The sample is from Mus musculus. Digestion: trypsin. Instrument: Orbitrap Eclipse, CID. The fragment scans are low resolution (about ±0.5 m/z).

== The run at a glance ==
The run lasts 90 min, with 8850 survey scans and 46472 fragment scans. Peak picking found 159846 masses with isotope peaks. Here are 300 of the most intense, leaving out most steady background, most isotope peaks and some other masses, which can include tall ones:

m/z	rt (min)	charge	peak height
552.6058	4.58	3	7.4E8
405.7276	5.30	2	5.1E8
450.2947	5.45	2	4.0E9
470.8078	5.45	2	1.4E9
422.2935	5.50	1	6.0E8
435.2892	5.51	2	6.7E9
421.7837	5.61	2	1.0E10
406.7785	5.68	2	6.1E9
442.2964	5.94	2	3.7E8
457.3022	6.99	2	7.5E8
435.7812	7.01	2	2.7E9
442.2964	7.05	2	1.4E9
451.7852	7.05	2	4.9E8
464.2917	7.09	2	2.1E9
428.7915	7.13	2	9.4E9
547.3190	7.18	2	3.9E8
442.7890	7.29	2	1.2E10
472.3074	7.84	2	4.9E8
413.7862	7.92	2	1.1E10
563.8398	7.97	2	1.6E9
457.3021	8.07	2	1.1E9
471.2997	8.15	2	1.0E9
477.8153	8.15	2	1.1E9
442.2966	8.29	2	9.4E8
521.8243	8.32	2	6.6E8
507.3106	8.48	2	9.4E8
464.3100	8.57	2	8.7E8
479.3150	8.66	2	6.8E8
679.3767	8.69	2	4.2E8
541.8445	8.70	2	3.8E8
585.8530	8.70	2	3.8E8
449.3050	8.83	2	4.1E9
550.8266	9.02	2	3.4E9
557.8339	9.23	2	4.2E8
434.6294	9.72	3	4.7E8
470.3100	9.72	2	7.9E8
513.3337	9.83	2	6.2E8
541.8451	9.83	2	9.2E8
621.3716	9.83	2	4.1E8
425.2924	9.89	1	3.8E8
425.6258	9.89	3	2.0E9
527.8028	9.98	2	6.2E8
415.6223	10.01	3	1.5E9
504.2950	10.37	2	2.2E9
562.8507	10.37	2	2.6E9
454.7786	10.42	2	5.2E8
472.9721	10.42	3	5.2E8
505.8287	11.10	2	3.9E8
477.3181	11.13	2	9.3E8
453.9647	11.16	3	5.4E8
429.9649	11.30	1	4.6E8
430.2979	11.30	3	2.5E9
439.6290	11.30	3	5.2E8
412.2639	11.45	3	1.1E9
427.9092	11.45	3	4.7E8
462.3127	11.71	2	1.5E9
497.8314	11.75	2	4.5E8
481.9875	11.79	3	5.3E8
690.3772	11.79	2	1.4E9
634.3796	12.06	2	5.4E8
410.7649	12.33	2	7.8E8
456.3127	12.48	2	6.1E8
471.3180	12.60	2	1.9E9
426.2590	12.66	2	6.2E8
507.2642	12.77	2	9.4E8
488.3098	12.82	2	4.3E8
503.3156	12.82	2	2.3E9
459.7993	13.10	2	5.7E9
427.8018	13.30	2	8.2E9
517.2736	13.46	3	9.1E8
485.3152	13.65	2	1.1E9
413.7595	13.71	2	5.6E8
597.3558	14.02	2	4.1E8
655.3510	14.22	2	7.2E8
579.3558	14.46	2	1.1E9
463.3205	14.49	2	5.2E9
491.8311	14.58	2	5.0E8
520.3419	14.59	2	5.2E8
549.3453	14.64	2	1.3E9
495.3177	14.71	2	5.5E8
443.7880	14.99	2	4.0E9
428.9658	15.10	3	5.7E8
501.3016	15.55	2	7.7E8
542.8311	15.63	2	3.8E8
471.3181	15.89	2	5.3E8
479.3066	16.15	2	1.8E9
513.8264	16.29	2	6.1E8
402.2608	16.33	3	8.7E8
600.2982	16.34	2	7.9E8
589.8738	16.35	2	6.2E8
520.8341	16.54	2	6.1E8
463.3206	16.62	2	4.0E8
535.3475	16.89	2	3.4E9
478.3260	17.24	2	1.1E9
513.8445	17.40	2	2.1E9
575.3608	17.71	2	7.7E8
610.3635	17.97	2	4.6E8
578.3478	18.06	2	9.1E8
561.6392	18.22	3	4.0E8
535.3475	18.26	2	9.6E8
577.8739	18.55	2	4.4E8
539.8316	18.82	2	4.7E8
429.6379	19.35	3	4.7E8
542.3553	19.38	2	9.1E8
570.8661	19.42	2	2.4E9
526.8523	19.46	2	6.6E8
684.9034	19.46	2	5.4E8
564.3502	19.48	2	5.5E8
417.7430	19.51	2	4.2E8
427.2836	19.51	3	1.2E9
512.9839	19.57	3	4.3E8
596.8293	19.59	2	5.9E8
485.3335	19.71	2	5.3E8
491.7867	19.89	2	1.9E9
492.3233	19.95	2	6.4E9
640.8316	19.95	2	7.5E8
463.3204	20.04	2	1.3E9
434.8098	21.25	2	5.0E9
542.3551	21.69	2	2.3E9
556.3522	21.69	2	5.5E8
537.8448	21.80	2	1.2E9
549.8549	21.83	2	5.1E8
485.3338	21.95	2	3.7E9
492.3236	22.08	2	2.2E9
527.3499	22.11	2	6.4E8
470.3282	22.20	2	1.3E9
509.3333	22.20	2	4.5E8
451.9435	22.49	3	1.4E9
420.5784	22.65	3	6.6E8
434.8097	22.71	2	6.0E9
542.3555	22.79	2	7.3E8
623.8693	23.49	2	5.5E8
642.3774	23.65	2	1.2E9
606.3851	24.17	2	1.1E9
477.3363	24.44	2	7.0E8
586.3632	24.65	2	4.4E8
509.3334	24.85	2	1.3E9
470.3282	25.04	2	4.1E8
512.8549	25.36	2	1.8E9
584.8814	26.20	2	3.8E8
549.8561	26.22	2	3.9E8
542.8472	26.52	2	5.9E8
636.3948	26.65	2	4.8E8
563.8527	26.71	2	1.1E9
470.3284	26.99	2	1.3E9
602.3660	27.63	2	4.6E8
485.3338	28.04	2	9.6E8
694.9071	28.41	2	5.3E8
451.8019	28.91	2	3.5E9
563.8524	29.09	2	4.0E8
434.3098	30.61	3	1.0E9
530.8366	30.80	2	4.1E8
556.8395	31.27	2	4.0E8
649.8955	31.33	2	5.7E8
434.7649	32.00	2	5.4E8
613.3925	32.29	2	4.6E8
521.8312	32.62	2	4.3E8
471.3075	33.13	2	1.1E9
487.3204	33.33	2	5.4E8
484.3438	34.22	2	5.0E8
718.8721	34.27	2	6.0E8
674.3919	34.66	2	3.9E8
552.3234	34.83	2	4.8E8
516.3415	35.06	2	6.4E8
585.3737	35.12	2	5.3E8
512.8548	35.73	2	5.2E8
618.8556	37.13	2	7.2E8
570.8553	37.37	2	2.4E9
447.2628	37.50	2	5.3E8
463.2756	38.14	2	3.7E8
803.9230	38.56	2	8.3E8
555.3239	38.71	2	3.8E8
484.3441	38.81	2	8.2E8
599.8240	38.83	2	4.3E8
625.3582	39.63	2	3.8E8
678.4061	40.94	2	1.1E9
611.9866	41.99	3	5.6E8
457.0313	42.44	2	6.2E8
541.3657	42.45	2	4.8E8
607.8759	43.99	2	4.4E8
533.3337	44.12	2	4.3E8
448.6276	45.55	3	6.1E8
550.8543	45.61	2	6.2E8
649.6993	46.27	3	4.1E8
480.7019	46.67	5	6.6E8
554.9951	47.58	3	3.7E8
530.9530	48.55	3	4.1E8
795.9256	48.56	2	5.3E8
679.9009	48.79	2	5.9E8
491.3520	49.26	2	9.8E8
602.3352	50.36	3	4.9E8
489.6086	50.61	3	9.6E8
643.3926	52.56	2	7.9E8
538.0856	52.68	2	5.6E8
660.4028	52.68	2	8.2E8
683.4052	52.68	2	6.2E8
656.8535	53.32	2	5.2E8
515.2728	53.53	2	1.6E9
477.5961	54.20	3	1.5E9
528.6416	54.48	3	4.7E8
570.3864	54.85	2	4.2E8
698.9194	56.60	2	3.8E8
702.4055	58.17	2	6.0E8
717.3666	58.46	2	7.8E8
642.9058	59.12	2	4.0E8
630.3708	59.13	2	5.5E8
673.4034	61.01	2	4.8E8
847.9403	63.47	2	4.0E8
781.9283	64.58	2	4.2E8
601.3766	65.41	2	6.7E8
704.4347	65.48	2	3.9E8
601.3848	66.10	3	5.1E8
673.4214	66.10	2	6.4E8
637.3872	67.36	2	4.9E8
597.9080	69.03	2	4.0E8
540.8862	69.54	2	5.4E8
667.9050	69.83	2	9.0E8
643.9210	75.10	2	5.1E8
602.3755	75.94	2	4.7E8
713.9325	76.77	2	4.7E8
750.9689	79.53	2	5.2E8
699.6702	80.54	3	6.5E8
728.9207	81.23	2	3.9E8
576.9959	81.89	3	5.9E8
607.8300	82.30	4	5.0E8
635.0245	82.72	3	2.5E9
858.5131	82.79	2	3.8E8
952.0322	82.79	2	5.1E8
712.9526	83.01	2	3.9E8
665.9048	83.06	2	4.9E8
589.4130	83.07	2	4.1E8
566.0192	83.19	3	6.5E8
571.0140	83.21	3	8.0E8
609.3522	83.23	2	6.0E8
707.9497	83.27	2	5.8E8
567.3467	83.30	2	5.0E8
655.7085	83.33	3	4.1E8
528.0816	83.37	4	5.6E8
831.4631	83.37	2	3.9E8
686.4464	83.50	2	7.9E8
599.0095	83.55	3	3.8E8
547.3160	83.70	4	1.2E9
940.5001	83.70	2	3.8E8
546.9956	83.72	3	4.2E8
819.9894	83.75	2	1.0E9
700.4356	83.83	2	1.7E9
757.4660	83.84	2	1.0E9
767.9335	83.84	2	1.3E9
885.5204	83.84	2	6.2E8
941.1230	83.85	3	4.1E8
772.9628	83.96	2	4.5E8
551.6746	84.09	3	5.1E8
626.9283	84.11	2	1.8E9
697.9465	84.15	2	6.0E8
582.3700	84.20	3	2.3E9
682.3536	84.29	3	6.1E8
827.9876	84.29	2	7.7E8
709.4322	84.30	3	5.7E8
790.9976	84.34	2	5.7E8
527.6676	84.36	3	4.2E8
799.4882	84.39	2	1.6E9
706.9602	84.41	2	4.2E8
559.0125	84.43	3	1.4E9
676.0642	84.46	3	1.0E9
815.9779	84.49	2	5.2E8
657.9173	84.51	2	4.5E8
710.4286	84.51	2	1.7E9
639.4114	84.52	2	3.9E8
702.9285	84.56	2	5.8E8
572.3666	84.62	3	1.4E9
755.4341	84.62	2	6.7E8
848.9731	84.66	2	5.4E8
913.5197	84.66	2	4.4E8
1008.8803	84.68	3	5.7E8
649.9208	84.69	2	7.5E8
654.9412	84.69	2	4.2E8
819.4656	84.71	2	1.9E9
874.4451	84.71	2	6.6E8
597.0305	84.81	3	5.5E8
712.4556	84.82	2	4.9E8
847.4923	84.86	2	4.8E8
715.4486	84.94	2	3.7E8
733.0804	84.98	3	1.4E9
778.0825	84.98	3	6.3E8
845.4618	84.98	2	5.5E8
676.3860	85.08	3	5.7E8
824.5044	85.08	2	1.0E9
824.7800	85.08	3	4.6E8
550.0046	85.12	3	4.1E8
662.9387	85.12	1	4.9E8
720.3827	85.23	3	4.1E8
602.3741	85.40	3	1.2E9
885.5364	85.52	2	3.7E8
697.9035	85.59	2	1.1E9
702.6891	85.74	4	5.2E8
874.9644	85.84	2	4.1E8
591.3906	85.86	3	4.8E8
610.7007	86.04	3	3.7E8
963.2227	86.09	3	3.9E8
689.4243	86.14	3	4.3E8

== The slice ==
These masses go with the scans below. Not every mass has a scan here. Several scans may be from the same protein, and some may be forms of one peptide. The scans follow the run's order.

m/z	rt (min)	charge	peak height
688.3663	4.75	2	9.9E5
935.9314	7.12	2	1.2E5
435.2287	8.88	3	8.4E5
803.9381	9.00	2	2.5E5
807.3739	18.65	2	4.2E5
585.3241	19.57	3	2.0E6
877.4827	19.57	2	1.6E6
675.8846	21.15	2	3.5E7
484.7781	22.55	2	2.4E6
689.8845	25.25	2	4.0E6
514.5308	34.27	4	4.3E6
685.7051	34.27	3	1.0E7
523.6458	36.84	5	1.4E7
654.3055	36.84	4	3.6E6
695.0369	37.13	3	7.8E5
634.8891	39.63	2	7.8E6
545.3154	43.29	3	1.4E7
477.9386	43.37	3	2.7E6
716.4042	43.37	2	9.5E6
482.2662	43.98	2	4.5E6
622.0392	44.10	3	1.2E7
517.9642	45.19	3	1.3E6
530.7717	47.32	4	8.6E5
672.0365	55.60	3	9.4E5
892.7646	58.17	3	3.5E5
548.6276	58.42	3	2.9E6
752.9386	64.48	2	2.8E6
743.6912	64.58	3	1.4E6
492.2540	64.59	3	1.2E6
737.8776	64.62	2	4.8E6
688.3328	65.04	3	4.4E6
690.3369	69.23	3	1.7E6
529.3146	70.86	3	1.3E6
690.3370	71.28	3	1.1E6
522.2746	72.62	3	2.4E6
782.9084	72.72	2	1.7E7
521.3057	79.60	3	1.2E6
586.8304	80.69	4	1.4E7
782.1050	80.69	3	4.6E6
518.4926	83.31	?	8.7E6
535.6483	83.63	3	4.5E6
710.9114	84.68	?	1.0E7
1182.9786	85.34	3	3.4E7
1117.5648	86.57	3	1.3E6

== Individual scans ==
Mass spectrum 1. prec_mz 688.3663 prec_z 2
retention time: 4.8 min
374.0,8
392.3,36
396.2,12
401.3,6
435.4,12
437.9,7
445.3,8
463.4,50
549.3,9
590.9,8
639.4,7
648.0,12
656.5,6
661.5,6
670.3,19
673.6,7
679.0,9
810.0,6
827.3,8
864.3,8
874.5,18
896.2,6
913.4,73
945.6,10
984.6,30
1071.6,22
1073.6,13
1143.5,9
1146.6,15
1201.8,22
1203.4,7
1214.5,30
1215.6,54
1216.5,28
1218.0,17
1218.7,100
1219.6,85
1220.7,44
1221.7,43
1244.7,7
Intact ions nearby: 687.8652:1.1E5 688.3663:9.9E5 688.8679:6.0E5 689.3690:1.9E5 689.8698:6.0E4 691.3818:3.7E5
Sequences that fit:
1) (+304.21)-SAPEGQAQQR [high, 99%]
From: Y-box-binding protein 1 (Ybx1, P62960)
Ions assigned: {"392.3": "b1", "435.4": "a2", "445.3": "b2-H2O", "463.4": "b2", "661.5": "a4", "670.3": "y6-NH3", "874.5": "b6", "913.4": "y8", "945.6": "b7", "984.6": "y9", "1073.6": "b8", "1201.8": "b9"}

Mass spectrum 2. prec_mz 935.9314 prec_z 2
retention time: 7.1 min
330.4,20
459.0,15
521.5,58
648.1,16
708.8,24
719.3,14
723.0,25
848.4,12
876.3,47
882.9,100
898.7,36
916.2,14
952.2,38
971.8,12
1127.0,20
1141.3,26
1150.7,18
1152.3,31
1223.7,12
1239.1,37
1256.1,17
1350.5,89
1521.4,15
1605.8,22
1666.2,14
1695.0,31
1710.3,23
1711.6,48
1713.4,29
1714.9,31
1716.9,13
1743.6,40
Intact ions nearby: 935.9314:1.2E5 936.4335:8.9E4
Sequences that fit:
1) (+304.21)-TDSSQEAEAQANC(+57.02)R [fairly high, 90%]
From: Exportin-5 (Xpo5, Q924C1)
Ions assigned: {"648.1": "y5", "719.3": "y6", "848.4": "y7", "952.2": "b6", "1152.3": "b8", "1223.7": "b9", "1350.5": "y12"}

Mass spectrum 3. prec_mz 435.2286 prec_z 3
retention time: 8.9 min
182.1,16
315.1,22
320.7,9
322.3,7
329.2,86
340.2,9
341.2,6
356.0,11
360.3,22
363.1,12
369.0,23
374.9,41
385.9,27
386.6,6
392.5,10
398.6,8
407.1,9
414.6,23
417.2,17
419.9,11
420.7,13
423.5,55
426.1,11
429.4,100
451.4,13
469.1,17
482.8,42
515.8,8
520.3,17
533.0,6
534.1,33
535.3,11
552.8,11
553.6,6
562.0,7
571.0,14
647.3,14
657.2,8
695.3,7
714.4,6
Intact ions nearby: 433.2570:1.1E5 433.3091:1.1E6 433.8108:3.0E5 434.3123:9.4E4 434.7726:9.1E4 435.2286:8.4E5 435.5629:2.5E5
Sequences that fit:
1) (+304.21)-TNHIGHTGY [high, 99%]
From: Small ribosomal subunit protein RACK1 (Rack1, P68040)
Ions assigned: {"182.1": "y1", "329.2": "b3++", "340.2": "y3", "356.0": "b7+++", "374.9": "b8+++", "385.9": "b4++", "414.6": "b5++", "429.4": "parent-H2O+++", "482.8": "b6++", "520.3": "b2", "534.1": "y5", "535.3": "y5 isotope", "552.8": "b8-H2O++", "562.0": "b8++", "647.3": "y6", "657.2": "b3"}

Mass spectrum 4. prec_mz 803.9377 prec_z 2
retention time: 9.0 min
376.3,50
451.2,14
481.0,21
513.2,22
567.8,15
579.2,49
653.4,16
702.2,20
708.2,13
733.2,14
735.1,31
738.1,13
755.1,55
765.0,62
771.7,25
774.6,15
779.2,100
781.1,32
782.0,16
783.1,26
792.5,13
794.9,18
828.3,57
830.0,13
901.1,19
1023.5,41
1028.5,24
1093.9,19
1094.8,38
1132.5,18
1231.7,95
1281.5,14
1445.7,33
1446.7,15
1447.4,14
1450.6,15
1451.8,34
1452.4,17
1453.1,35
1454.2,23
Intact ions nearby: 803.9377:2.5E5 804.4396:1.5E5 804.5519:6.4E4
Sequences that fit:
1) (+304.21)-AHAEDAEGAK(+304.21) [high, 99%]
From: N-acetylglutamate synthase, mitochondrial (Nags, Q8R4H7)
Ions assigned: {"376.3": "b1", "451.2": "y1", "513.2": "b2", "579.2": "y3", "708.2": "y4", "779.2": "y5", "794.9": "parent-H2O++", "828.3": "b5", "1023.5": "y7", "1028.5": "b7", "1094.8": "y8", "1231.7": "y9"}

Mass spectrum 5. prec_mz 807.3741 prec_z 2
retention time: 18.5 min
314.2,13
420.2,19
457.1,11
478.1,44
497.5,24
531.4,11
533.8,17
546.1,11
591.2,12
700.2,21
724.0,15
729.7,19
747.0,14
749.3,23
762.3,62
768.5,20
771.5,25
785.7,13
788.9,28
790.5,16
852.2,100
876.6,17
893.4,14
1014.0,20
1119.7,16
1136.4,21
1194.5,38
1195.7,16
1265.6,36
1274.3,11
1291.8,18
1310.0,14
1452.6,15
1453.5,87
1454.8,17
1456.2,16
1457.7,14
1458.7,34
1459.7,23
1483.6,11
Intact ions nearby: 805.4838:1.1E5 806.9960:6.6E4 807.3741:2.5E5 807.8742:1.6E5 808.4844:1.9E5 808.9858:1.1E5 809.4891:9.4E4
Sequences that fit:
1) (+304.21)-DINDQMDESSR [high, 99%]
From: Pleckstrin homology-like domain family B member 2 (Phldb2, Q8K1N2)
Ions assigned: {"420.2": "b1", "478.1": "y4", "762.3": "b4", "852.2": "y7", "1136.4": "b7", "1194.5": "y10", "1195.7": "y10 isotope", "1265.6": "b8"}

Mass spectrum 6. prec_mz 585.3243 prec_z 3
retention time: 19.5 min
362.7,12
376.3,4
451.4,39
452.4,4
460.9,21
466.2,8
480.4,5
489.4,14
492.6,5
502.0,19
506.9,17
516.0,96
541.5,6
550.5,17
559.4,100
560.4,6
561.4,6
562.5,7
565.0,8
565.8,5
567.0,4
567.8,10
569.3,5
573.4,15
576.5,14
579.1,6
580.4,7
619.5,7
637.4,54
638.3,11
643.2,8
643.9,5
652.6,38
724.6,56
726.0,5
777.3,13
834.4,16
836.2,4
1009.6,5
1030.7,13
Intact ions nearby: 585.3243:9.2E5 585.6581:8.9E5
Sequences that fit:
1) (+304.21)-AEQGSGPVSGEK(+304.21) [high, 99%]
From: Collagen alpha-3(VI) chain (Col6a3, E9PWQ3)
Ions assigned: {"362.7": "y4++", "376.3": "b1", "451.4": "y1", "452.4": "y1 isotope", "460.9": "y6++", "466.2": "b7++", "480.4": "y7-H2O++", "489.4": "y7++", "506.9": "b8-H2O++", "516.0": "b8++", "550.5": "b9-H2O++", "559.4": "b9++", "561.4": "y9++", "562.5": "y2-H2O", "580.4": "y2", "619.5": "y3-H2O", "637.4": "y3", "638.3": "y3 isotope", "652.6": "b11++", "724.6": "y4", "777.3": "b5", "834.4": "b6", "1030.7": "b8"}

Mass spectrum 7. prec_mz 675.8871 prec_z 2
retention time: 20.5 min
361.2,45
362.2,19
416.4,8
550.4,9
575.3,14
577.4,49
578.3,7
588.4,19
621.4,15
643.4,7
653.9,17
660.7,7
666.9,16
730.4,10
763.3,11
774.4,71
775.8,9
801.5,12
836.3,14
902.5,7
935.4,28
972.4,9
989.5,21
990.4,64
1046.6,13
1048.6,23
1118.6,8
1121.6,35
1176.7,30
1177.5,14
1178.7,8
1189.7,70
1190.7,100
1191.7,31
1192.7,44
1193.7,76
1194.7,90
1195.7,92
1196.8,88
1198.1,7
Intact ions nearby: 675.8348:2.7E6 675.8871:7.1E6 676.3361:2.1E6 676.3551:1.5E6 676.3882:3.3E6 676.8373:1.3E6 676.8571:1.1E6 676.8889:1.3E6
Sequences that fit:
1) (+304.21)-GSTASQVLQR [fairly high, 90%]
From: Solute carrier family 25 member 3 (Slc25a3, Q8VEM8)
Ions assigned: {"362.2": "b1", "416.4": "y3", "550.4": "b3", "621.4": "b4", "643.4": "y5", "666.9": "parent-H2O++", "730.4": "y6", "801.5": "y7", "836.3": "b6", "902.5": "y8", "935.4": "b7", "972.4": "y9-NH3", "989.5": "y9", "1048.6": "b8", "1176.7": "b9", "1177.5": "b9 isotope"}

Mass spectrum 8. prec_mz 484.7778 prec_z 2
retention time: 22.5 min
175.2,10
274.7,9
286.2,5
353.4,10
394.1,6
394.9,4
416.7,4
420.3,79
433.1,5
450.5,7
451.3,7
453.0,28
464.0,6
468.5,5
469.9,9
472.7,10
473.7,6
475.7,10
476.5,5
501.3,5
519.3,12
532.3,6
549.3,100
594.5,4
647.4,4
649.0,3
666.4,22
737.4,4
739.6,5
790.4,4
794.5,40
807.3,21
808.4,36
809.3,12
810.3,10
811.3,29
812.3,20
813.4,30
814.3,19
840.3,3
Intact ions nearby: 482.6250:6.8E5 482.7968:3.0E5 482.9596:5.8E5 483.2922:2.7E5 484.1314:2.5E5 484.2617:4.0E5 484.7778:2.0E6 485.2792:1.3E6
Sequences that fit: unknown

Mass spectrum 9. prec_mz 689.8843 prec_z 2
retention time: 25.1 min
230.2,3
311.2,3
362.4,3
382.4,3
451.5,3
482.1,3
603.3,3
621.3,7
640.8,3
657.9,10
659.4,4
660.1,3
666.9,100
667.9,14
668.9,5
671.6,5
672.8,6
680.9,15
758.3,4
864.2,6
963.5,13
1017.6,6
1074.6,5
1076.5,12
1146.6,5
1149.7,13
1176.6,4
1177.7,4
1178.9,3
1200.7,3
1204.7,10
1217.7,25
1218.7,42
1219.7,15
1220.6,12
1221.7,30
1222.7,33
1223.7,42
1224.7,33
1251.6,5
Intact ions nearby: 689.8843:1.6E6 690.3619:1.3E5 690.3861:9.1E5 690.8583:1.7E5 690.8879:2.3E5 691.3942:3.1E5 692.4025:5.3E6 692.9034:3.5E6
Sequences that fit:
1) (+304.21)-GSTAS(+27.99)QVLQR [very low, 35%]
From: Solute carrier family 25 member 3 (Slc25a3, Q8VEM8), if the peptide is right
Ions assigned: {"362.4": "b1", "603.3": "b4-H2O", "621.3": "b4", "680.9": "parent-H2O++", "758.3": "y6", "963.5": "b7", "1017.6": "y9", "1076.5": "b8", "1176.6": "a9", "1204.7": "b9"}

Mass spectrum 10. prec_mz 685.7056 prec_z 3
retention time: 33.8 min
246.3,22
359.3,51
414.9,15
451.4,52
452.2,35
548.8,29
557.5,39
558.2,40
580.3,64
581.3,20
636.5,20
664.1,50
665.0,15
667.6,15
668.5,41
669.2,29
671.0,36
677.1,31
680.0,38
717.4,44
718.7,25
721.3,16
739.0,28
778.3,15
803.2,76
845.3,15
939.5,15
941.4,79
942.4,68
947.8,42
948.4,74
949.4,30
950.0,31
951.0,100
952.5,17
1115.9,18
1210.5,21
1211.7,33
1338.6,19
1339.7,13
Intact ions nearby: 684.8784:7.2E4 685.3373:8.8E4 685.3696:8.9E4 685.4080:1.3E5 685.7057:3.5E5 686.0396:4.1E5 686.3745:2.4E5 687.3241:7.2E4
Sequences that fit:
1) (+304.21)-SLSEGYPTAQHEK(+304.21) [high, 99%]
From: Very long-chain specific acyl-CoA dehydrogenase, mitochondrial (Acadvl, P50544)
Ions assigned: {"359.3": "y3++", "451.4": "y1", "548.8": "y7-H2O++", "558.2": "y7++", "580.3": "y2", "581.3": "y2 isotope", "667.6": "y9++", "680.0": "parent-H2O+++", "717.4": "y3", "721.3": "b4", "778.3": "b5", "803.2": "b12++", "845.3": "y4", "941.4": "b6", "1210.5": "b9", "1338.6": "b10", "1339.7": "b10 isotope"}

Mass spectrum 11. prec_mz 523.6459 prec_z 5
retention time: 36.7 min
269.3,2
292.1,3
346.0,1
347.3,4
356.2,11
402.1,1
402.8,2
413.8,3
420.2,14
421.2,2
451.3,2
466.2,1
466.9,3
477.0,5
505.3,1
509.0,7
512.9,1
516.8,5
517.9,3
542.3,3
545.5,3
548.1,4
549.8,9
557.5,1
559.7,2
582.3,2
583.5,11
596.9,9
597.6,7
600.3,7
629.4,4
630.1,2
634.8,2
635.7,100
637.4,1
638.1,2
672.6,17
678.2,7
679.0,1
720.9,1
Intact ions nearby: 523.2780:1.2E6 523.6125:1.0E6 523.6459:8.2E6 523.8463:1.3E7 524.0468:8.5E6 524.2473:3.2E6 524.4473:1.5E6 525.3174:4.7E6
Sequences that fit:
1) (+304.21)-DYQDFQHLDNDNDHHQLR [fairly high, 95%]
From: Asialoglycoprotein receptor 1 (Asgr1, P34927)
Ions assigned: {"356.2": "b3++", "420.2": "b1", "421.2": "b1 isotope", "583.5": "b2", "596.9": "y14+++", "635.7": "y15+++"}

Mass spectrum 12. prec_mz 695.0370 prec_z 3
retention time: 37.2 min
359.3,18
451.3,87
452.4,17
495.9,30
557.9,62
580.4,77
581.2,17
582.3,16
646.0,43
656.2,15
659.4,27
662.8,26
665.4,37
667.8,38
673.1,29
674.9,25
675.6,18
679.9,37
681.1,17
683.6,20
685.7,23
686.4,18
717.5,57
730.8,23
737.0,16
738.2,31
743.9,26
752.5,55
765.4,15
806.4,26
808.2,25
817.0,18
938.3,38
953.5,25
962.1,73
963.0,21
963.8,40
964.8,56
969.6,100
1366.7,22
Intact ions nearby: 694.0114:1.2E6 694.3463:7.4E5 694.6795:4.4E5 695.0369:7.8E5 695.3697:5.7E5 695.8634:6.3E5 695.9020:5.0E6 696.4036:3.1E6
Sequences that fit:
1) (+304.21)-SLS(+27.99)EGYPTAQHEK(+304.21) [low, 45%]
2) (+304.21)-S(+27.99)LSEGYPTAQHEK(+304.21) [low, 45%]
From: Very long-chain specific acyl-CoA dehydrogenase, mitochondrial (Acadvl, P50544)
Ions assigned, assuming the first: {"359.3": "y3++", "451.3": "y1", "452.4": "y1 isotope", "557.9": "y7++", "580.4": "y2", "581.2": "y2 isotope", "667.8": "y9++", "674.9": "b10-H2O++", "717.5": "y3", "752.5": "b11++", "806.4": "b5", "817.0": "b12++", "969.6": "b6", "1366.7": "b10"}

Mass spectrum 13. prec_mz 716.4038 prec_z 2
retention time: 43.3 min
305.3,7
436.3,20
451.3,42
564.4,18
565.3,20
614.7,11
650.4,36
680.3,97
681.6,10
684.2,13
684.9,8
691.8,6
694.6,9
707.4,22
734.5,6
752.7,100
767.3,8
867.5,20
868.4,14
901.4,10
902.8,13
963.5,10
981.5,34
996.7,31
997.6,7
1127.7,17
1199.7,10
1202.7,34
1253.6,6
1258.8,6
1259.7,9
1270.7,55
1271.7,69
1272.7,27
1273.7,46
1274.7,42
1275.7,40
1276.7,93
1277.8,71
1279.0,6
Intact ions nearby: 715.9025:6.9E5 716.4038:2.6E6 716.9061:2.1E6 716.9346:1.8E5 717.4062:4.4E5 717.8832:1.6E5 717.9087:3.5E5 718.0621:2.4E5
Sequences that fit:
1) (+304.21)-MEDSTLK(+304.21) [high, 99%]
From: Sulfotransferase 1 family member D1 (Sult1d1, Q3UZZ6)
Ions assigned: {"436.3": "b1", "451.3": "y1", "564.4": "y2", "565.3": "b2", "680.3": "b3", "707.4": "parent-H2O++", "734.5": "y4-H2O", "752.7": "y4", "767.3": "b4", "867.5": "y5", "963.5": "b6-H2O", "981.5": "b6", "996.7": "y6", "997.6": "y6 isotope"}

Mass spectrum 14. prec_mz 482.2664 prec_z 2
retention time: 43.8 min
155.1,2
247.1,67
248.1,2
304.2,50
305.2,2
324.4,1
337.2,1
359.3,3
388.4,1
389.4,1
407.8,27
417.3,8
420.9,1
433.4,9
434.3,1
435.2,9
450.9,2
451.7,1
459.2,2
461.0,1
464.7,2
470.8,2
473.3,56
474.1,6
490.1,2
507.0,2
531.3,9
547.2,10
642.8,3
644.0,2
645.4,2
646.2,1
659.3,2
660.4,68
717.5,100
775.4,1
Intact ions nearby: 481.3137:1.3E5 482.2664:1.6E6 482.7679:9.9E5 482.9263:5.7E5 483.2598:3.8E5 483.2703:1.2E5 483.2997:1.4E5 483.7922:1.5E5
Sequences that fit:
1) (+304.21)-QGGLGPM [high, 99%]
From: Peroxiredoxin-1 (Prdx1, P35700)
Ions assigned: {"247.1": "y2", "304.2": "y3", "417.3": "y4", "433.4": "b1", "434.3": "b1 isotope", "473.3": "parent-H2O++", "490.1": "b2", "531.3": "y6", "547.2": "b3", "660.4": "b4", "717.5": "b5"}

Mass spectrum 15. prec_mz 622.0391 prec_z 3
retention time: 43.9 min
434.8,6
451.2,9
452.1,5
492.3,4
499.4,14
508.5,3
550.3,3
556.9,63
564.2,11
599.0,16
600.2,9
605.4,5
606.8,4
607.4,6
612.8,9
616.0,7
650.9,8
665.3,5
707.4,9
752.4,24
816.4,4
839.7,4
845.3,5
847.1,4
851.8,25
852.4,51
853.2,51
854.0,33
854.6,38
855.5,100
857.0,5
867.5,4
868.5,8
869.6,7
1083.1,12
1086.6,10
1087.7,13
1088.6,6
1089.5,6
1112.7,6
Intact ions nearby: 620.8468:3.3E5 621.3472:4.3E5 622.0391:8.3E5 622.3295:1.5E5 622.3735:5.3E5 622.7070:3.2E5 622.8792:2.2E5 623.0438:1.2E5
Relative to scan 13, the neutral mass is about 432.30 Da heavier. Shared peaks include scan 13's y1, y4 and y5. Shifted by that mass: scan 13's b1 to 868.5 (b2 here), b3 to 1112.7 (b4 here).
Sequences that fit:
1) (+304.21)-K(+304.21)MEDSTLK(+304.21) [high, 99%]
From: Sulfotransferase 1 family member D1 (Sult1d1, Q3UZZ6)
Ions assigned: {"451.2": "y1", "556.9": "b4++", "564.2": "y2 or y7++", "600.2": "b5++", "616.0": "parent-H2O+++", "650.9": "b6++", "665.3": "y3", "707.4": "b7++", "752.4": "y4", "867.5": "y5", "868.5": "b2", "1112.7": "b4"}

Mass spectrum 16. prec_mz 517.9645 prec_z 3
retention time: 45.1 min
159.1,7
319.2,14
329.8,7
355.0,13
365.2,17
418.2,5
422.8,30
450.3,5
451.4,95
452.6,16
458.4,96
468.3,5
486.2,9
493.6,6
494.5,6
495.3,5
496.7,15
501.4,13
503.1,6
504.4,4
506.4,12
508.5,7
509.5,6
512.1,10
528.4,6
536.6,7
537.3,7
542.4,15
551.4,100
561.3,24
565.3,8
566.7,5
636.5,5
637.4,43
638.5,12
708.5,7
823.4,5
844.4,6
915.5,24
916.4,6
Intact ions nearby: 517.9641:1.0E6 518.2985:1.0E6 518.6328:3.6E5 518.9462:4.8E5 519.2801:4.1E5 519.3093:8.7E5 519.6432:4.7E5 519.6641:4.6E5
Sequences that fit:
1) (+304.21)-GAQPADAWK(+304.21) [high, 99%]
From: GTP cyclohydrolase 1 (Gch1, Q05915)
Ions assigned: {"159.1": "imm(W)", "319.2": "y2++", "329.8": "b4++", "355.0": "y3++", "365.2": "b5++", "422.8": "b6++", "451.4": "y1", "452.6": "y1 isotope", "458.4": "b7++", "496.7": "y6++", "512.1": "parent-H2O+++", "542.4": "b8-H2O++", "551.4": "b8++", "561.3": "b3", "637.4": "y2", "638.5": "y2 isotope", "708.5": "y3", "823.4": "y4", "844.4": "b6", "915.5": "b7", "916.4": "b7 isotope"}

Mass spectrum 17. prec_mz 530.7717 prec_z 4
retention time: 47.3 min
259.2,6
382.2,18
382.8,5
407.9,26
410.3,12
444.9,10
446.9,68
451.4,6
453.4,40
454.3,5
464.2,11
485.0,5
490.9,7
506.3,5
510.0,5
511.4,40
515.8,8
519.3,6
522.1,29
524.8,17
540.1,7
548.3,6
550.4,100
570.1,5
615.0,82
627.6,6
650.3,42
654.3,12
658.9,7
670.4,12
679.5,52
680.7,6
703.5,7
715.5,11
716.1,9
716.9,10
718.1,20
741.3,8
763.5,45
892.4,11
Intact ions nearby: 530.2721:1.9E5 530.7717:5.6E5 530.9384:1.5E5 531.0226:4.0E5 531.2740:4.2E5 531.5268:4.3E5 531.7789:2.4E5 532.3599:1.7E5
Sequences that fit:
1) (+304.21)-DDDIEEGDLPEHK(+304.21) [high, 99%]
From: LRP chaperone MESD (Mesd, Q9ERE7)
Ions assigned: {"407.9": "y4++", "410.3": "y8+++", "446.9": "b5++", "451.4": "y1", "453.4": "y9+++", "464.2": "y5++", "511.4": "b6++", "522.1": "y6++", "540.1": "b7++", "550.4": "y7++", "615.0": "y8++", "650.3": "b3", "654.3": "b9++", "670.4": "y9-H2O++", "679.5": "y9++", "763.5": "b4", "892.4": "b5"}

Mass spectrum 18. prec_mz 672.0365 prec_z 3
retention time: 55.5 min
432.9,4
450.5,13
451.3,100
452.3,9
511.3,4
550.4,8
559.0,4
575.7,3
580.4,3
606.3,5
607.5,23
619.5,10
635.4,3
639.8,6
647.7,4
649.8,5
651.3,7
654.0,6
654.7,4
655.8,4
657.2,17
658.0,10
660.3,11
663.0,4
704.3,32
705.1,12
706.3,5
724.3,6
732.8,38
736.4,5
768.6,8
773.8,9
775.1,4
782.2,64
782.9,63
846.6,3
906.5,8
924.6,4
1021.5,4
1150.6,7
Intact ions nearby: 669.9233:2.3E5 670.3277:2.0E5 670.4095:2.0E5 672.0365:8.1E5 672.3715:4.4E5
Sequences that fit:
1) (+304.21)-SNISSLDEQEGVK(+304.21) [high, 99%]
From: Gamma-glutamylcyclotransferase (Ggct, Q9D7X8)
Ions assigned: {"432.9": "y5++", "451.3": "y1", "452.3": "y1 isotope", "511.3": "b7++", "550.4": "y2", "575.7": "b8++", "607.5": "y3", "619.5": "b3", "639.8": "b9++", "704.3": "b10++", "732.8": "b11++", "736.4": "y4", "782.2": "b12++", "906.5": "b6", "1021.5": "b7", "1150.6": "b8"}

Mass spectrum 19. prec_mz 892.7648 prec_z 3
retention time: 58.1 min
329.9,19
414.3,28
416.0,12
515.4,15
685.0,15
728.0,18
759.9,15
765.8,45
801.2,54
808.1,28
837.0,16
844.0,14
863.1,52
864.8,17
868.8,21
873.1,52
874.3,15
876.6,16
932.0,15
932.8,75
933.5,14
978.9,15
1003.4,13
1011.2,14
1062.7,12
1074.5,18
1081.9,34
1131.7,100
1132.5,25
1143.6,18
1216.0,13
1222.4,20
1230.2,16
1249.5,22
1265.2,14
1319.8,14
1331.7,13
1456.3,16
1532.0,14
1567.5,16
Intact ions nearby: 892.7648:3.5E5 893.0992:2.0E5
Sequences that fit:
1) (+304.21)-GPEESQPPQLYAAEDDETPAAR via the M+1 peak [fairly high, 90%]
From: Exosome complex component MTR3 (Exosc6, Q8BTW3)
Ions assigned: {"414.3": "y4", "515.4": "y5", "765.8": "b11++", "801.2": "b12++", "837.0": "b13++", "932.8": "b6", "1003.4": "y9", "1074.5": "y10", "1131.7": "b18++", "1216.0": "b20++"}

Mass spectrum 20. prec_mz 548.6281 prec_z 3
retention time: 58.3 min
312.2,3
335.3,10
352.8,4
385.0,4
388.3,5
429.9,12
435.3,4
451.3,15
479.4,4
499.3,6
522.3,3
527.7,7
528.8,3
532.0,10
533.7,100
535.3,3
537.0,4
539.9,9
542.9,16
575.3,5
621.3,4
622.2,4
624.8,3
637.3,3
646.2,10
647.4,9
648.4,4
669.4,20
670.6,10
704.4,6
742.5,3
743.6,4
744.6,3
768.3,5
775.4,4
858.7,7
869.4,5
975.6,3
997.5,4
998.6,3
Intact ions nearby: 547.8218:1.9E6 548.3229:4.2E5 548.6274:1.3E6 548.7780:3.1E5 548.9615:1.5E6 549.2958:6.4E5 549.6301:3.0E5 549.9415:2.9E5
Sequences that fit:
1) (+304.21)-NDIGATVHELS(+27.99)R [fairly high, 85%]
From: Phenylalanine-4-hydroxylase (Pah, P16331)
Ions assigned: {"335.3": "y5++", "429.9": "b6-H2O++", "435.3": "y7++", "499.3": "y9++", "542.9": "parent-H2O+++", "621.3": "b9++", "669.4": "y5", "704.4": "b4", "768.3": "y6", "775.4": "b5", "869.4": "y7", "975.6": "b7", "997.5": "y9"}

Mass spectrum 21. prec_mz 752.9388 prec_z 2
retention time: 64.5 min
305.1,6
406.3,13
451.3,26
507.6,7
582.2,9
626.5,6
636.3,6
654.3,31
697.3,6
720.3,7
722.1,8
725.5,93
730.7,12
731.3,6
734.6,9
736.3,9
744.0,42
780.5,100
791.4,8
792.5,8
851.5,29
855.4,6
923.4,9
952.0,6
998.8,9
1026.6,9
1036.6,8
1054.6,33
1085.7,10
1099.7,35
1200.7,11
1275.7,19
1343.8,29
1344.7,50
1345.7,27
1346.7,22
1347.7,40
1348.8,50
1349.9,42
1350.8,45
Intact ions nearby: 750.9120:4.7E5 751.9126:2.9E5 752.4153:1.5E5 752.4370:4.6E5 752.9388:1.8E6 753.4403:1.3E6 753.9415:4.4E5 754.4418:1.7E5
Sequences that fit:
1) (+304.21)-TTFAPTMK(+304.21) [high, 99%]
From: ATP-binding cassette sub-family A member 6 (Abca6, Q8K441)
Ions assigned: {"406.3": "b1", "451.3": "y1", "582.2": "y2", "626.5": "a3", "636.3": "b3-H2O", "654.3": "b3", "697.3": "a4", "725.5": "b4", "744.0": "parent-H2O++", "780.5": "y4", "851.5": "y5", "923.4": "b6", "998.8": "y6", "1036.6": "b7-H2O", "1054.6": "b7", "1099.7": "y7"}

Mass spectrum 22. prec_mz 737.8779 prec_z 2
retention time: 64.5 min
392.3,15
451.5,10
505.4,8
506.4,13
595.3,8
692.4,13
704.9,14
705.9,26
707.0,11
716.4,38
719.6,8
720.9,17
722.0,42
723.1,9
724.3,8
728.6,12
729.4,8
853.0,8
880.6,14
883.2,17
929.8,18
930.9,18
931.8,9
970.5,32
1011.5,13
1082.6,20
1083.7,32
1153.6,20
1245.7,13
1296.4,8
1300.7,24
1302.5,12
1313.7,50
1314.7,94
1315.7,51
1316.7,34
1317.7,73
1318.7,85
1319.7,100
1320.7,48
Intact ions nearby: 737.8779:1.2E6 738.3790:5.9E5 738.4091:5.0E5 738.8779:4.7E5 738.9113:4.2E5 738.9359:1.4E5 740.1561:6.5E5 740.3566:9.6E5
Sequences that fit:
1) (+304.21)-SLSC(+57.02)QMAAFR [high, 99%]
From: Asialoglycoprotein receptor 1 (Asgr1, P34927)
Ions assigned: {"392.3": "b1", "505.4": "b2", "595.3": "y5", "880.6": "b5", "970.5": "y8", "1011.5": "b6", "1082.6": "b7", "1083.7": "y9", "1153.6": "b8", "1300.7": "b9"}

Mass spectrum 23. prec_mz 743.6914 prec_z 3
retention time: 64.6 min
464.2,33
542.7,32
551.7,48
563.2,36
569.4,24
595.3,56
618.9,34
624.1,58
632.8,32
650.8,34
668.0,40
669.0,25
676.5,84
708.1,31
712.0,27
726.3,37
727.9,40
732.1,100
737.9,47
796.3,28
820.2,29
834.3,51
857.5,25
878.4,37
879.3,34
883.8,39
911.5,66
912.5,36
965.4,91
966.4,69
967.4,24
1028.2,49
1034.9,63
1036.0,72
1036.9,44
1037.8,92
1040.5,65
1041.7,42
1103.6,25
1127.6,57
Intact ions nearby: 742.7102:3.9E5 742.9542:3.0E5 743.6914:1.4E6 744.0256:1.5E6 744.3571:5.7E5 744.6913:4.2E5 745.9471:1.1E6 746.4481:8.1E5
Sequences that fit:
1) (+304.21)-YTVQDESHSEWVSCVR [high, 99%]
From: Small ribosomal subunit protein RACK1 (Rack1, P68040)
Ions assigned: {"464.2": "y4", "551.7": "y9++", "563.2": "y5", "569.4": "b2", "595.3": "y10++", "632.8": "b8++", "676.5": "b9++", "737.9": "parent-H2O+++", "796.3": "b4", "878.4": "y7", "911.5": "b5", "912.5": "b5 isotope", "965.4": "y8", "966.4": "y8 isotope", "1028.2": "b15++", "1040.5": "b6", "1041.7": "b6 isotope", "1127.6": "b7"}

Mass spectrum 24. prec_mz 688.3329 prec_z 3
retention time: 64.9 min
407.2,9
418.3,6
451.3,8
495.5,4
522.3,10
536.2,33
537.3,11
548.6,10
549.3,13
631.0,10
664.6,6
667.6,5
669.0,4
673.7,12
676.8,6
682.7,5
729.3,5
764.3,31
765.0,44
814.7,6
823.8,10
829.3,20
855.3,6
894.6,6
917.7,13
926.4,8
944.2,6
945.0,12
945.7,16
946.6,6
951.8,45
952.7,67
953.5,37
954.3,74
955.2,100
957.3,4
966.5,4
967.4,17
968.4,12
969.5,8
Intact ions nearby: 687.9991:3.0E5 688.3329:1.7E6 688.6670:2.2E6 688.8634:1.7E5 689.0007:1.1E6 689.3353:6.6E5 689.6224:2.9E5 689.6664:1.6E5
Sequences that fit:
1) (+304.21)-IQGGSVVEMQGDEMTR plus a sodium ion in place of a proton (+21.982 Da), site not determined [low, 40%]
From: Isocitrate dehydrogenase [NADP] cytoplasmic (Idh1, O88844), if the peptide is right
Ions assigned: {"407.2": "y3", "418.3": "b1", "536.2": "y4", "537.3": "y4 isotope", "548.6": "b8++", "729.3": "b5-H2O", "764.3": "b12++", "823.8": "y15++", "829.3": "b13++ or b6-NH3", "894.6": "b14++", "945.0": "b15++", "967.4": "y8", "968.4": "y8 isotope"}

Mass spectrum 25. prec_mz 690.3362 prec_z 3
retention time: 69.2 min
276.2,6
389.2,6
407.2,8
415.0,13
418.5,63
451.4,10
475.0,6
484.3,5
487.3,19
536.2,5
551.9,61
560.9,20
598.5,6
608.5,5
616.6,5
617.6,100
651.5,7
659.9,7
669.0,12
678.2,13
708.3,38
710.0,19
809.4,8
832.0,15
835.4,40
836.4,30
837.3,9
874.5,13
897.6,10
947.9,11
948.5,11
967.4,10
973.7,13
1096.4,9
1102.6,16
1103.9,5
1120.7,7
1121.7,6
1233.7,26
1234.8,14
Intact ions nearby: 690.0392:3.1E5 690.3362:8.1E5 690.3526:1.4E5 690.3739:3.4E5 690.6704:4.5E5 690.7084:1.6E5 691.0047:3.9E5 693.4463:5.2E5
Sequences that fit:
1) (+304.21)-IQGGS(+27.99)VVEMQGDEMTR [medium, 80%]
From: Isocitrate dehydrogenase [NADP] cytoplasmic (Idh1, O88844), if the peptide is right
Ions assigned: {"276.2": "y2", "389.2": "y3-H2O", "407.2": "y3", "418.5": "y7++ or b1", "484.3": "y8++", "487.3": "b7++", "536.2": "y4", "551.9": "b8++", "598.5": "y10++", "608.5": "b9-H2O++", "617.6": "b9++", "651.5": "y5", "708.3": "y6", "710.0": "b11++", "832.0": "b13++", "836.4": "y7", "837.3": "y7 isotope", "874.5": "b6", "897.6": "b14++", "947.9": "b15++", "967.4": "y8", "973.7": "b7", "1096.4": "y9", "1102.6": "b8", "1233.7": "b9", "1234.8": "b9 isotope"}

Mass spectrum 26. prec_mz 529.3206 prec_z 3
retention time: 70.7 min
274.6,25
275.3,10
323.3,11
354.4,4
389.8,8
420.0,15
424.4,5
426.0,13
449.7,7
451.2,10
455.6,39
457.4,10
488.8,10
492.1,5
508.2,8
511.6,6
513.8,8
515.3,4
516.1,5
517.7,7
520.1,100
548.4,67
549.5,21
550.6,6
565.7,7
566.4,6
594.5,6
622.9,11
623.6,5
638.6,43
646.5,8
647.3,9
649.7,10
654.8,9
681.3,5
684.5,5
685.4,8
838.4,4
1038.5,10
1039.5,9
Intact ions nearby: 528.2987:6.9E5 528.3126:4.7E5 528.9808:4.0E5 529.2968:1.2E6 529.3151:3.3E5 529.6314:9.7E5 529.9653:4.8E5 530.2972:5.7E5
Sequences that fit:
1) (+304.21)-TSVFVAEPK(+304.21) [high, 98%]
From: Myosin-2 (Myh2, G3UW82) (or a close relative)
Ions assigned: {"274.6": "y2++", "420.0": "b5++", "424.4": "y5++", "451.2": "y1", "455.6": "b6++", "488.8": "y6-H2O++", "520.1": "b7++", "548.4": "y2", "549.5": "y2 isotope", "838.4": "b5", "1038.5": "b7"}

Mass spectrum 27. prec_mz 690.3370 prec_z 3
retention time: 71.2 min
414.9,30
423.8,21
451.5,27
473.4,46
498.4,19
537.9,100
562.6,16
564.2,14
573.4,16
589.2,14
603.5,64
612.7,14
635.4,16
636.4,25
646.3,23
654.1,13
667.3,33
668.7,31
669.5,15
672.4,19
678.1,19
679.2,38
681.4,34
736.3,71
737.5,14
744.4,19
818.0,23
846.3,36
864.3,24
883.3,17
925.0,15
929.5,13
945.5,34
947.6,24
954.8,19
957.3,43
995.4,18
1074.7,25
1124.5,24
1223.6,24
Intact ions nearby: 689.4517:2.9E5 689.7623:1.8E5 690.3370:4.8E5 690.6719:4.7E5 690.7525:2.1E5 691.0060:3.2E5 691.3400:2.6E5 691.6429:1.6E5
Sequences that fit:
1) (+304.21)-IQGGSVVEMQGDEMT(+27.99)R [fairly high, 85%]
From: Isocitrate dehydrogenase [NADP] cytoplasmic (Idh1, O88844)
Ions assigned: {"473.4": "b7++", "498.4": "y8++", "537.9": "b8++", "562.6": "y9++", "564.2": "y4", "603.5": "b9++ or b3", "612.7": "y10++", "667.3": "b10++", "679.2": "y5", "736.3": "y6", "737.5": "y6 isotope", "744.4": "b12-H2O++", "846.3": "b6 or y7-H2O", "864.3": "y7", "883.3": "b14++", "945.5": "b7", "995.4": "y8", "1074.7": "b8", "1124.5": "y9", "1223.6": "y10"}

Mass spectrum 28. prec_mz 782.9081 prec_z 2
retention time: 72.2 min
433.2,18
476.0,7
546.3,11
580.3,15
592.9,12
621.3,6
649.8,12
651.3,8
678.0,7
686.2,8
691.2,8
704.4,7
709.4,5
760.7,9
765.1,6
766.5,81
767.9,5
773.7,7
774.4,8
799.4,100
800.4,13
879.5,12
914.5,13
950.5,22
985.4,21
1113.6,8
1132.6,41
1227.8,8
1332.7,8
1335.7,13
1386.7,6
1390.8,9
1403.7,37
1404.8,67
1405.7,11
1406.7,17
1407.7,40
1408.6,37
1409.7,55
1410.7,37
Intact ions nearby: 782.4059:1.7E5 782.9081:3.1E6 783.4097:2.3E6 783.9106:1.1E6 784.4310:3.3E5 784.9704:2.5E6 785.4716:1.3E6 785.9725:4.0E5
Sequences that fit:
1) (+304.21)-QFADIAYNYR [high, 99%]
From: Phenylalanine-4-hydroxylase (Pah, P16331)
Ions assigned: {"433.2": "b1", "580.3": "b2", "651.3": "b3", "686.2": "y5", "766.5": "b4", "799.4": "y6", "800.4": "y6 isotope", "879.5": "b5", "914.5": "y7", "950.5": "b6", "985.4": "y8", "1113.6": "b7", "1132.6": "y9", "1227.8": "b8", "1390.8": "b9"}

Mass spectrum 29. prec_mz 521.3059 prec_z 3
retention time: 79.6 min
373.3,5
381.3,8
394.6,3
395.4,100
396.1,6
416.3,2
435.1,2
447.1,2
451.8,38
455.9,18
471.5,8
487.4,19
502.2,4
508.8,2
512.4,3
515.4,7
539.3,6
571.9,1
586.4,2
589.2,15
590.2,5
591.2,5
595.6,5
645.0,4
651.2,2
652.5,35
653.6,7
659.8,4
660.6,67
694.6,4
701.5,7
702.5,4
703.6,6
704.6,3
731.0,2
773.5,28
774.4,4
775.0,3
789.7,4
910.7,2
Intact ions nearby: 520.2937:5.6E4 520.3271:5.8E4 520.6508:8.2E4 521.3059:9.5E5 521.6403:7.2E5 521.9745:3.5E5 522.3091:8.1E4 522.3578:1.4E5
Sequences that fit:
1) (+304.21)-AYLHIASEVVR [high, 99%]
From: Iron-sulfur cluster transfer protein NUBPL (Nubpl, Q9CWD8)
Ions assigned: {"373.3": "y3", "395.4": "b4++", "451.8": "b5++", "455.9": "y8++", "487.4": "b6++", "502.2": "y4", "512.4": "y9++", "539.3": "b2", "589.2": "y5", "590.2": "y5 isotope", "595.6": "b8++", "645.0": "b9++", "652.5": "b3", "653.6": "b3 isotope", "660.6": "y6", "694.6": "b10++", "773.5": "y7", "774.4": "y7 isotope", "789.7": "b4"}

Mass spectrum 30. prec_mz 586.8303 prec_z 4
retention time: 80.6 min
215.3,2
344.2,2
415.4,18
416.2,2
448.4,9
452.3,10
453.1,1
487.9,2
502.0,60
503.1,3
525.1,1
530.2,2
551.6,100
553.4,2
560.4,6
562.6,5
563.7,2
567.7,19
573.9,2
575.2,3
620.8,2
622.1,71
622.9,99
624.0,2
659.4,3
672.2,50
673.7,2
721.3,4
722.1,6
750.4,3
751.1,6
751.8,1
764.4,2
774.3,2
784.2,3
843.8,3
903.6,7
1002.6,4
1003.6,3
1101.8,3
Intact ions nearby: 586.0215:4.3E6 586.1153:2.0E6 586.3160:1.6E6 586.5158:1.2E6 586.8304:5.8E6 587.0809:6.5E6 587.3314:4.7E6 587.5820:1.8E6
Sequences that fit:
1) (+304.21)-VGVVDEVVPEDQVHSK(+304.21) [high, 99%]
From: Enoyl-CoA delta isomerase 1, mitochondrial (Eci1, P42125)
Ions assigned: {"415.4": "y8+++", "448.4": "y9+++", "452.3": "b6++ or y5++", "502.0": "b7++", "551.6": "b8++", "560.4": "b3", "622.1": "y8++", "659.4": "b4", "672.2": "y9++", "721.3": "y10++", "843.8": "y12++", "903.6": "b6", "1002.6": "b7", "1003.6": "b7 isotope", "1101.8": "b8"}

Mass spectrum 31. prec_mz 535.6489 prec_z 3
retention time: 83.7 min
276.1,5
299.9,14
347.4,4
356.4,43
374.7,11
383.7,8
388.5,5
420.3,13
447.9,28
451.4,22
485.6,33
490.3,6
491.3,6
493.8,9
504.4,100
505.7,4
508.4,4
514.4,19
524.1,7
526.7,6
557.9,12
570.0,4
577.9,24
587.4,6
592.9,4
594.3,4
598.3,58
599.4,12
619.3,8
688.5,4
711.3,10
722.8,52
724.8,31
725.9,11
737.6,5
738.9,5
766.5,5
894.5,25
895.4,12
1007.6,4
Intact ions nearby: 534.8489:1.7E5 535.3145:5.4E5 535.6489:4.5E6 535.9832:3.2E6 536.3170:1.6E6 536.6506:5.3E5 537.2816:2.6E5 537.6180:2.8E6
Sequences that fit:
1) (+304.21)-NISFQIM(+15.99)K(+304.21) [high, 99%]
From: Sulfotransferase 2A8 (Sult2a8, Q8BGL3)
Ions assigned: {"299.9": "y2++", "356.4": "y3++", "374.7": "b4-H2O++", "383.7": "b4++", "420.3": "y4++", "447.9": "b5++", "451.4": "y1", "493.8": "y5++", "504.4": "b6++", "514.4": "b2-H2O", "577.9": "b7++", "598.3": "y2", "599.4": "y2 isotope", "619.3": "b3", "711.3": "y3", "766.5": "b4", "894.5": "b5", "895.4": "b5 isotope", "1007.6": "b6"}

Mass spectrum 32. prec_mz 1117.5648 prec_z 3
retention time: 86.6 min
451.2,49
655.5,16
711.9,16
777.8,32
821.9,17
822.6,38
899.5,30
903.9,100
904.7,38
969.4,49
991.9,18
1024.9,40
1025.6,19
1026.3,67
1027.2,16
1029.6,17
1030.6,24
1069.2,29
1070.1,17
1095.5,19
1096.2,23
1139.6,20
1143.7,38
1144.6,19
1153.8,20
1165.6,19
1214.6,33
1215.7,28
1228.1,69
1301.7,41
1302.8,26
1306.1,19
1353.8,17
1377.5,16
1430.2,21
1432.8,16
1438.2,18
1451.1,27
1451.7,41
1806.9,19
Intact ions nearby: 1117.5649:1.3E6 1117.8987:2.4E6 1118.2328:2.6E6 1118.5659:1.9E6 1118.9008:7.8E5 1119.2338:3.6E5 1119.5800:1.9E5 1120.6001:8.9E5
Sequences that fit:
1) (+304.21)-MAILQYVTESMAYMLSANMDQGFK(+304.21) [fairly high, 90%]
From: Very long-chain specific acyl-CoA dehydrogenase, mitochondrial (Acadvl, P50544)
Ions assigned: {"451.2": "y1", "655.5": "y3", "821.9": "b12++", "903.9": "b13++", "969.4": "b14++", "1025.6": "b15++", "1029.6": "y6", "1069.2": "b16++", "1143.7": "y7", "1144.6": "y7 isotope", "1214.6": "y8", "1215.7": "y8 isotope", "1301.7": "y9", "1302.8": "y9 isotope", "1353.8": "b9", "1377.5": "b22++", "1451.1": "b23++"}

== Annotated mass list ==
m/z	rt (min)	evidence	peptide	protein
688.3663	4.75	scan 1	(+304.21)-SAPEGQAQQR	Ybx1
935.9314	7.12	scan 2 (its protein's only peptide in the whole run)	(+304.21)-TDSSQEAEAQANC(+57.02)R	Xpo5 (rests on one peptide)
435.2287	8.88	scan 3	(+304.21)-TNHIGHTGY	Rack1
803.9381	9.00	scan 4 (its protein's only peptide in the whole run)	(+304.21)-AHAEDAEGAK(+304.21)	Nags (rests on one peptide)
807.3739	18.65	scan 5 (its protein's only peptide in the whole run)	(+304.21)-DINDQMDESSR	Phldb2 (rests on one peptide)
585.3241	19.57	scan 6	(+304.21)-AEQGSGPVSGEK(+304.21)	Col6a3
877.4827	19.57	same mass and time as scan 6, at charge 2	(+304.21)-AEQGSGPVSGEK(+304.21)	Col6a3
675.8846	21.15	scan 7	(+304.21)-GSTASQVLQR	Slc25a3
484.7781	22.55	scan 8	unknown	-
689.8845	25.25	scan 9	(+304.21)-GSTAS(+27.99)QVLQR (only a guess)	Slc25a3, if the peptide is right
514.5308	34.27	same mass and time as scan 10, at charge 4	(+304.21)-SLSEGYPTAQHEK(+304.21)	Acadvl
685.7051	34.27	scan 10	(+304.21)-SLSEGYPTAQHEK(+304.21)	Acadvl
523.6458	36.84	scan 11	(+304.21)-DYQDFQHLDNDNDHHQLR	Asgr1
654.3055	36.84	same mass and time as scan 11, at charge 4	(+304.21)-DYQDFQHLDNDNDHHQLR	Asgr1
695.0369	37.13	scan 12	(+304.21)-SLS(+27.99)EGYPTAQHEK(+304.21) (site uncertain)	Acadvl
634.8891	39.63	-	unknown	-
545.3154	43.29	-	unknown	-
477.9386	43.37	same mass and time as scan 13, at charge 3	(+304.21)-MEDSTLK(+304.21)	Sult1d1
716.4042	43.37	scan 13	(+304.21)-MEDSTLK(+304.21)	Sult1d1
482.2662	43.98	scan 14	(+304.21)-QGGLGPM	Prdx1
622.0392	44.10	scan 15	(+304.21)-K(+304.21)MEDSTLK(+304.21)	Sult1d1
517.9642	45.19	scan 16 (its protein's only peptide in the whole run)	(+304.21)-GAQPADAWK(+304.21)	Gch1 (rests on one peptide)
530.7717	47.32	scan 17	(+304.21)-DDDIEEGDLPEHK(+304.21)	Mesd
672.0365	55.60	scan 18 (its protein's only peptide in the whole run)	(+304.21)-SNISSLDEQEGVK(+304.21)	Ggct (rests on one peptide)
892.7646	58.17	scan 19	(+304.21)-GPEESQPPQLYAAEDDETPAAR via the M+1 peak	Exosc6
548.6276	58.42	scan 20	(+304.21)-NDIGATVHELS(+27.99)R	Pah
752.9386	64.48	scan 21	(+304.21)-TTFAPTMK(+304.21)	Abca6
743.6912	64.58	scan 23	(+304.21)-YTVQDESHSEWVSCVR	Rack1
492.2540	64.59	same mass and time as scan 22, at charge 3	(+304.21)-SLSC(+57.02)QMAAFR	Asgr1
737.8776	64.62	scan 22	(+304.21)-SLSC(+57.02)QMAAFR	Asgr1
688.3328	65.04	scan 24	(+304.21)-IQGGSVVEMQGDEMTR with a sodium ion in place of a proton (+21.982 Da); the site is not settled (only a guess)	Idh1, if the peptide is right
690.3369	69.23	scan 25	(+304.21)-IQGGS(+27.99)VVEMQGDEMTR (uncertain)	Idh1, if the peptide is right
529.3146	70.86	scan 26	(+304.21)-TSVFVAEPK(+304.21)	Myh2 (or a close relative)
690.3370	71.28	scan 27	(+304.21)-IQGGSVVEMQGDEMT(+27.99)R	Idh1
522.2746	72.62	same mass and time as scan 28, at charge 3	(+304.21)-QFADIAYNYR	Pah
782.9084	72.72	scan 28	(+304.21)-QFADIAYNYR	Pah
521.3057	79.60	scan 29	(+304.21)-AYLHIASEVVR	Nubpl
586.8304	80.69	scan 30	(+304.21)-VGVVDEVVPEDQVHSK(+304.21)	Eci1
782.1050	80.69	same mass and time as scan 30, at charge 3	(+304.21)-VGVVDEVVPEDQVHSK(+304.21)	Eci1
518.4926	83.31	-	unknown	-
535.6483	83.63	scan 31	(+304.21)-NISFQIM(+15.99)K(+304.21)	Sult2a8
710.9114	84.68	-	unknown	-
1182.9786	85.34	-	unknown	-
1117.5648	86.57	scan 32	(+304.21)-MAILQYVTESMAYMLSANMDQGFK(+304.21)	Acadvl

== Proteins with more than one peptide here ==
- Scans 3 and 23: 2 peptides of Small ribosomal subunit protein RACK1 (Rack1, P68040). These scans cover residues 140-155 and 186-194 of its 317 residues.
- Scans 10, 12 and 32: 2 peptides of Very long-chain specific acyl-CoA dehydrogenase, mitochondrial (Acadvl, P50544). These scans cover residues 387-410 and 589-601 of its 656 residues.
- Scans 11 and 22: 2 peptides of Asialoglycoprotein receptor 1 (Asgr1, P34927). These scans cover residues 4-21 and 135-144 of its 284 residues.
- Scans 13 and 15: 2 peptides of Sulfotransferase 1 family member D1 (Sult1d1, Q3UZZ6). These scans cover residues 283-290 of its 295 residues.
- Scans 20 and 28: 2 peptides of Phenylalanine-4-hydroxylase (Pah, P16331). These scans cover residues 100-111 and 160-169 of its 453 residues.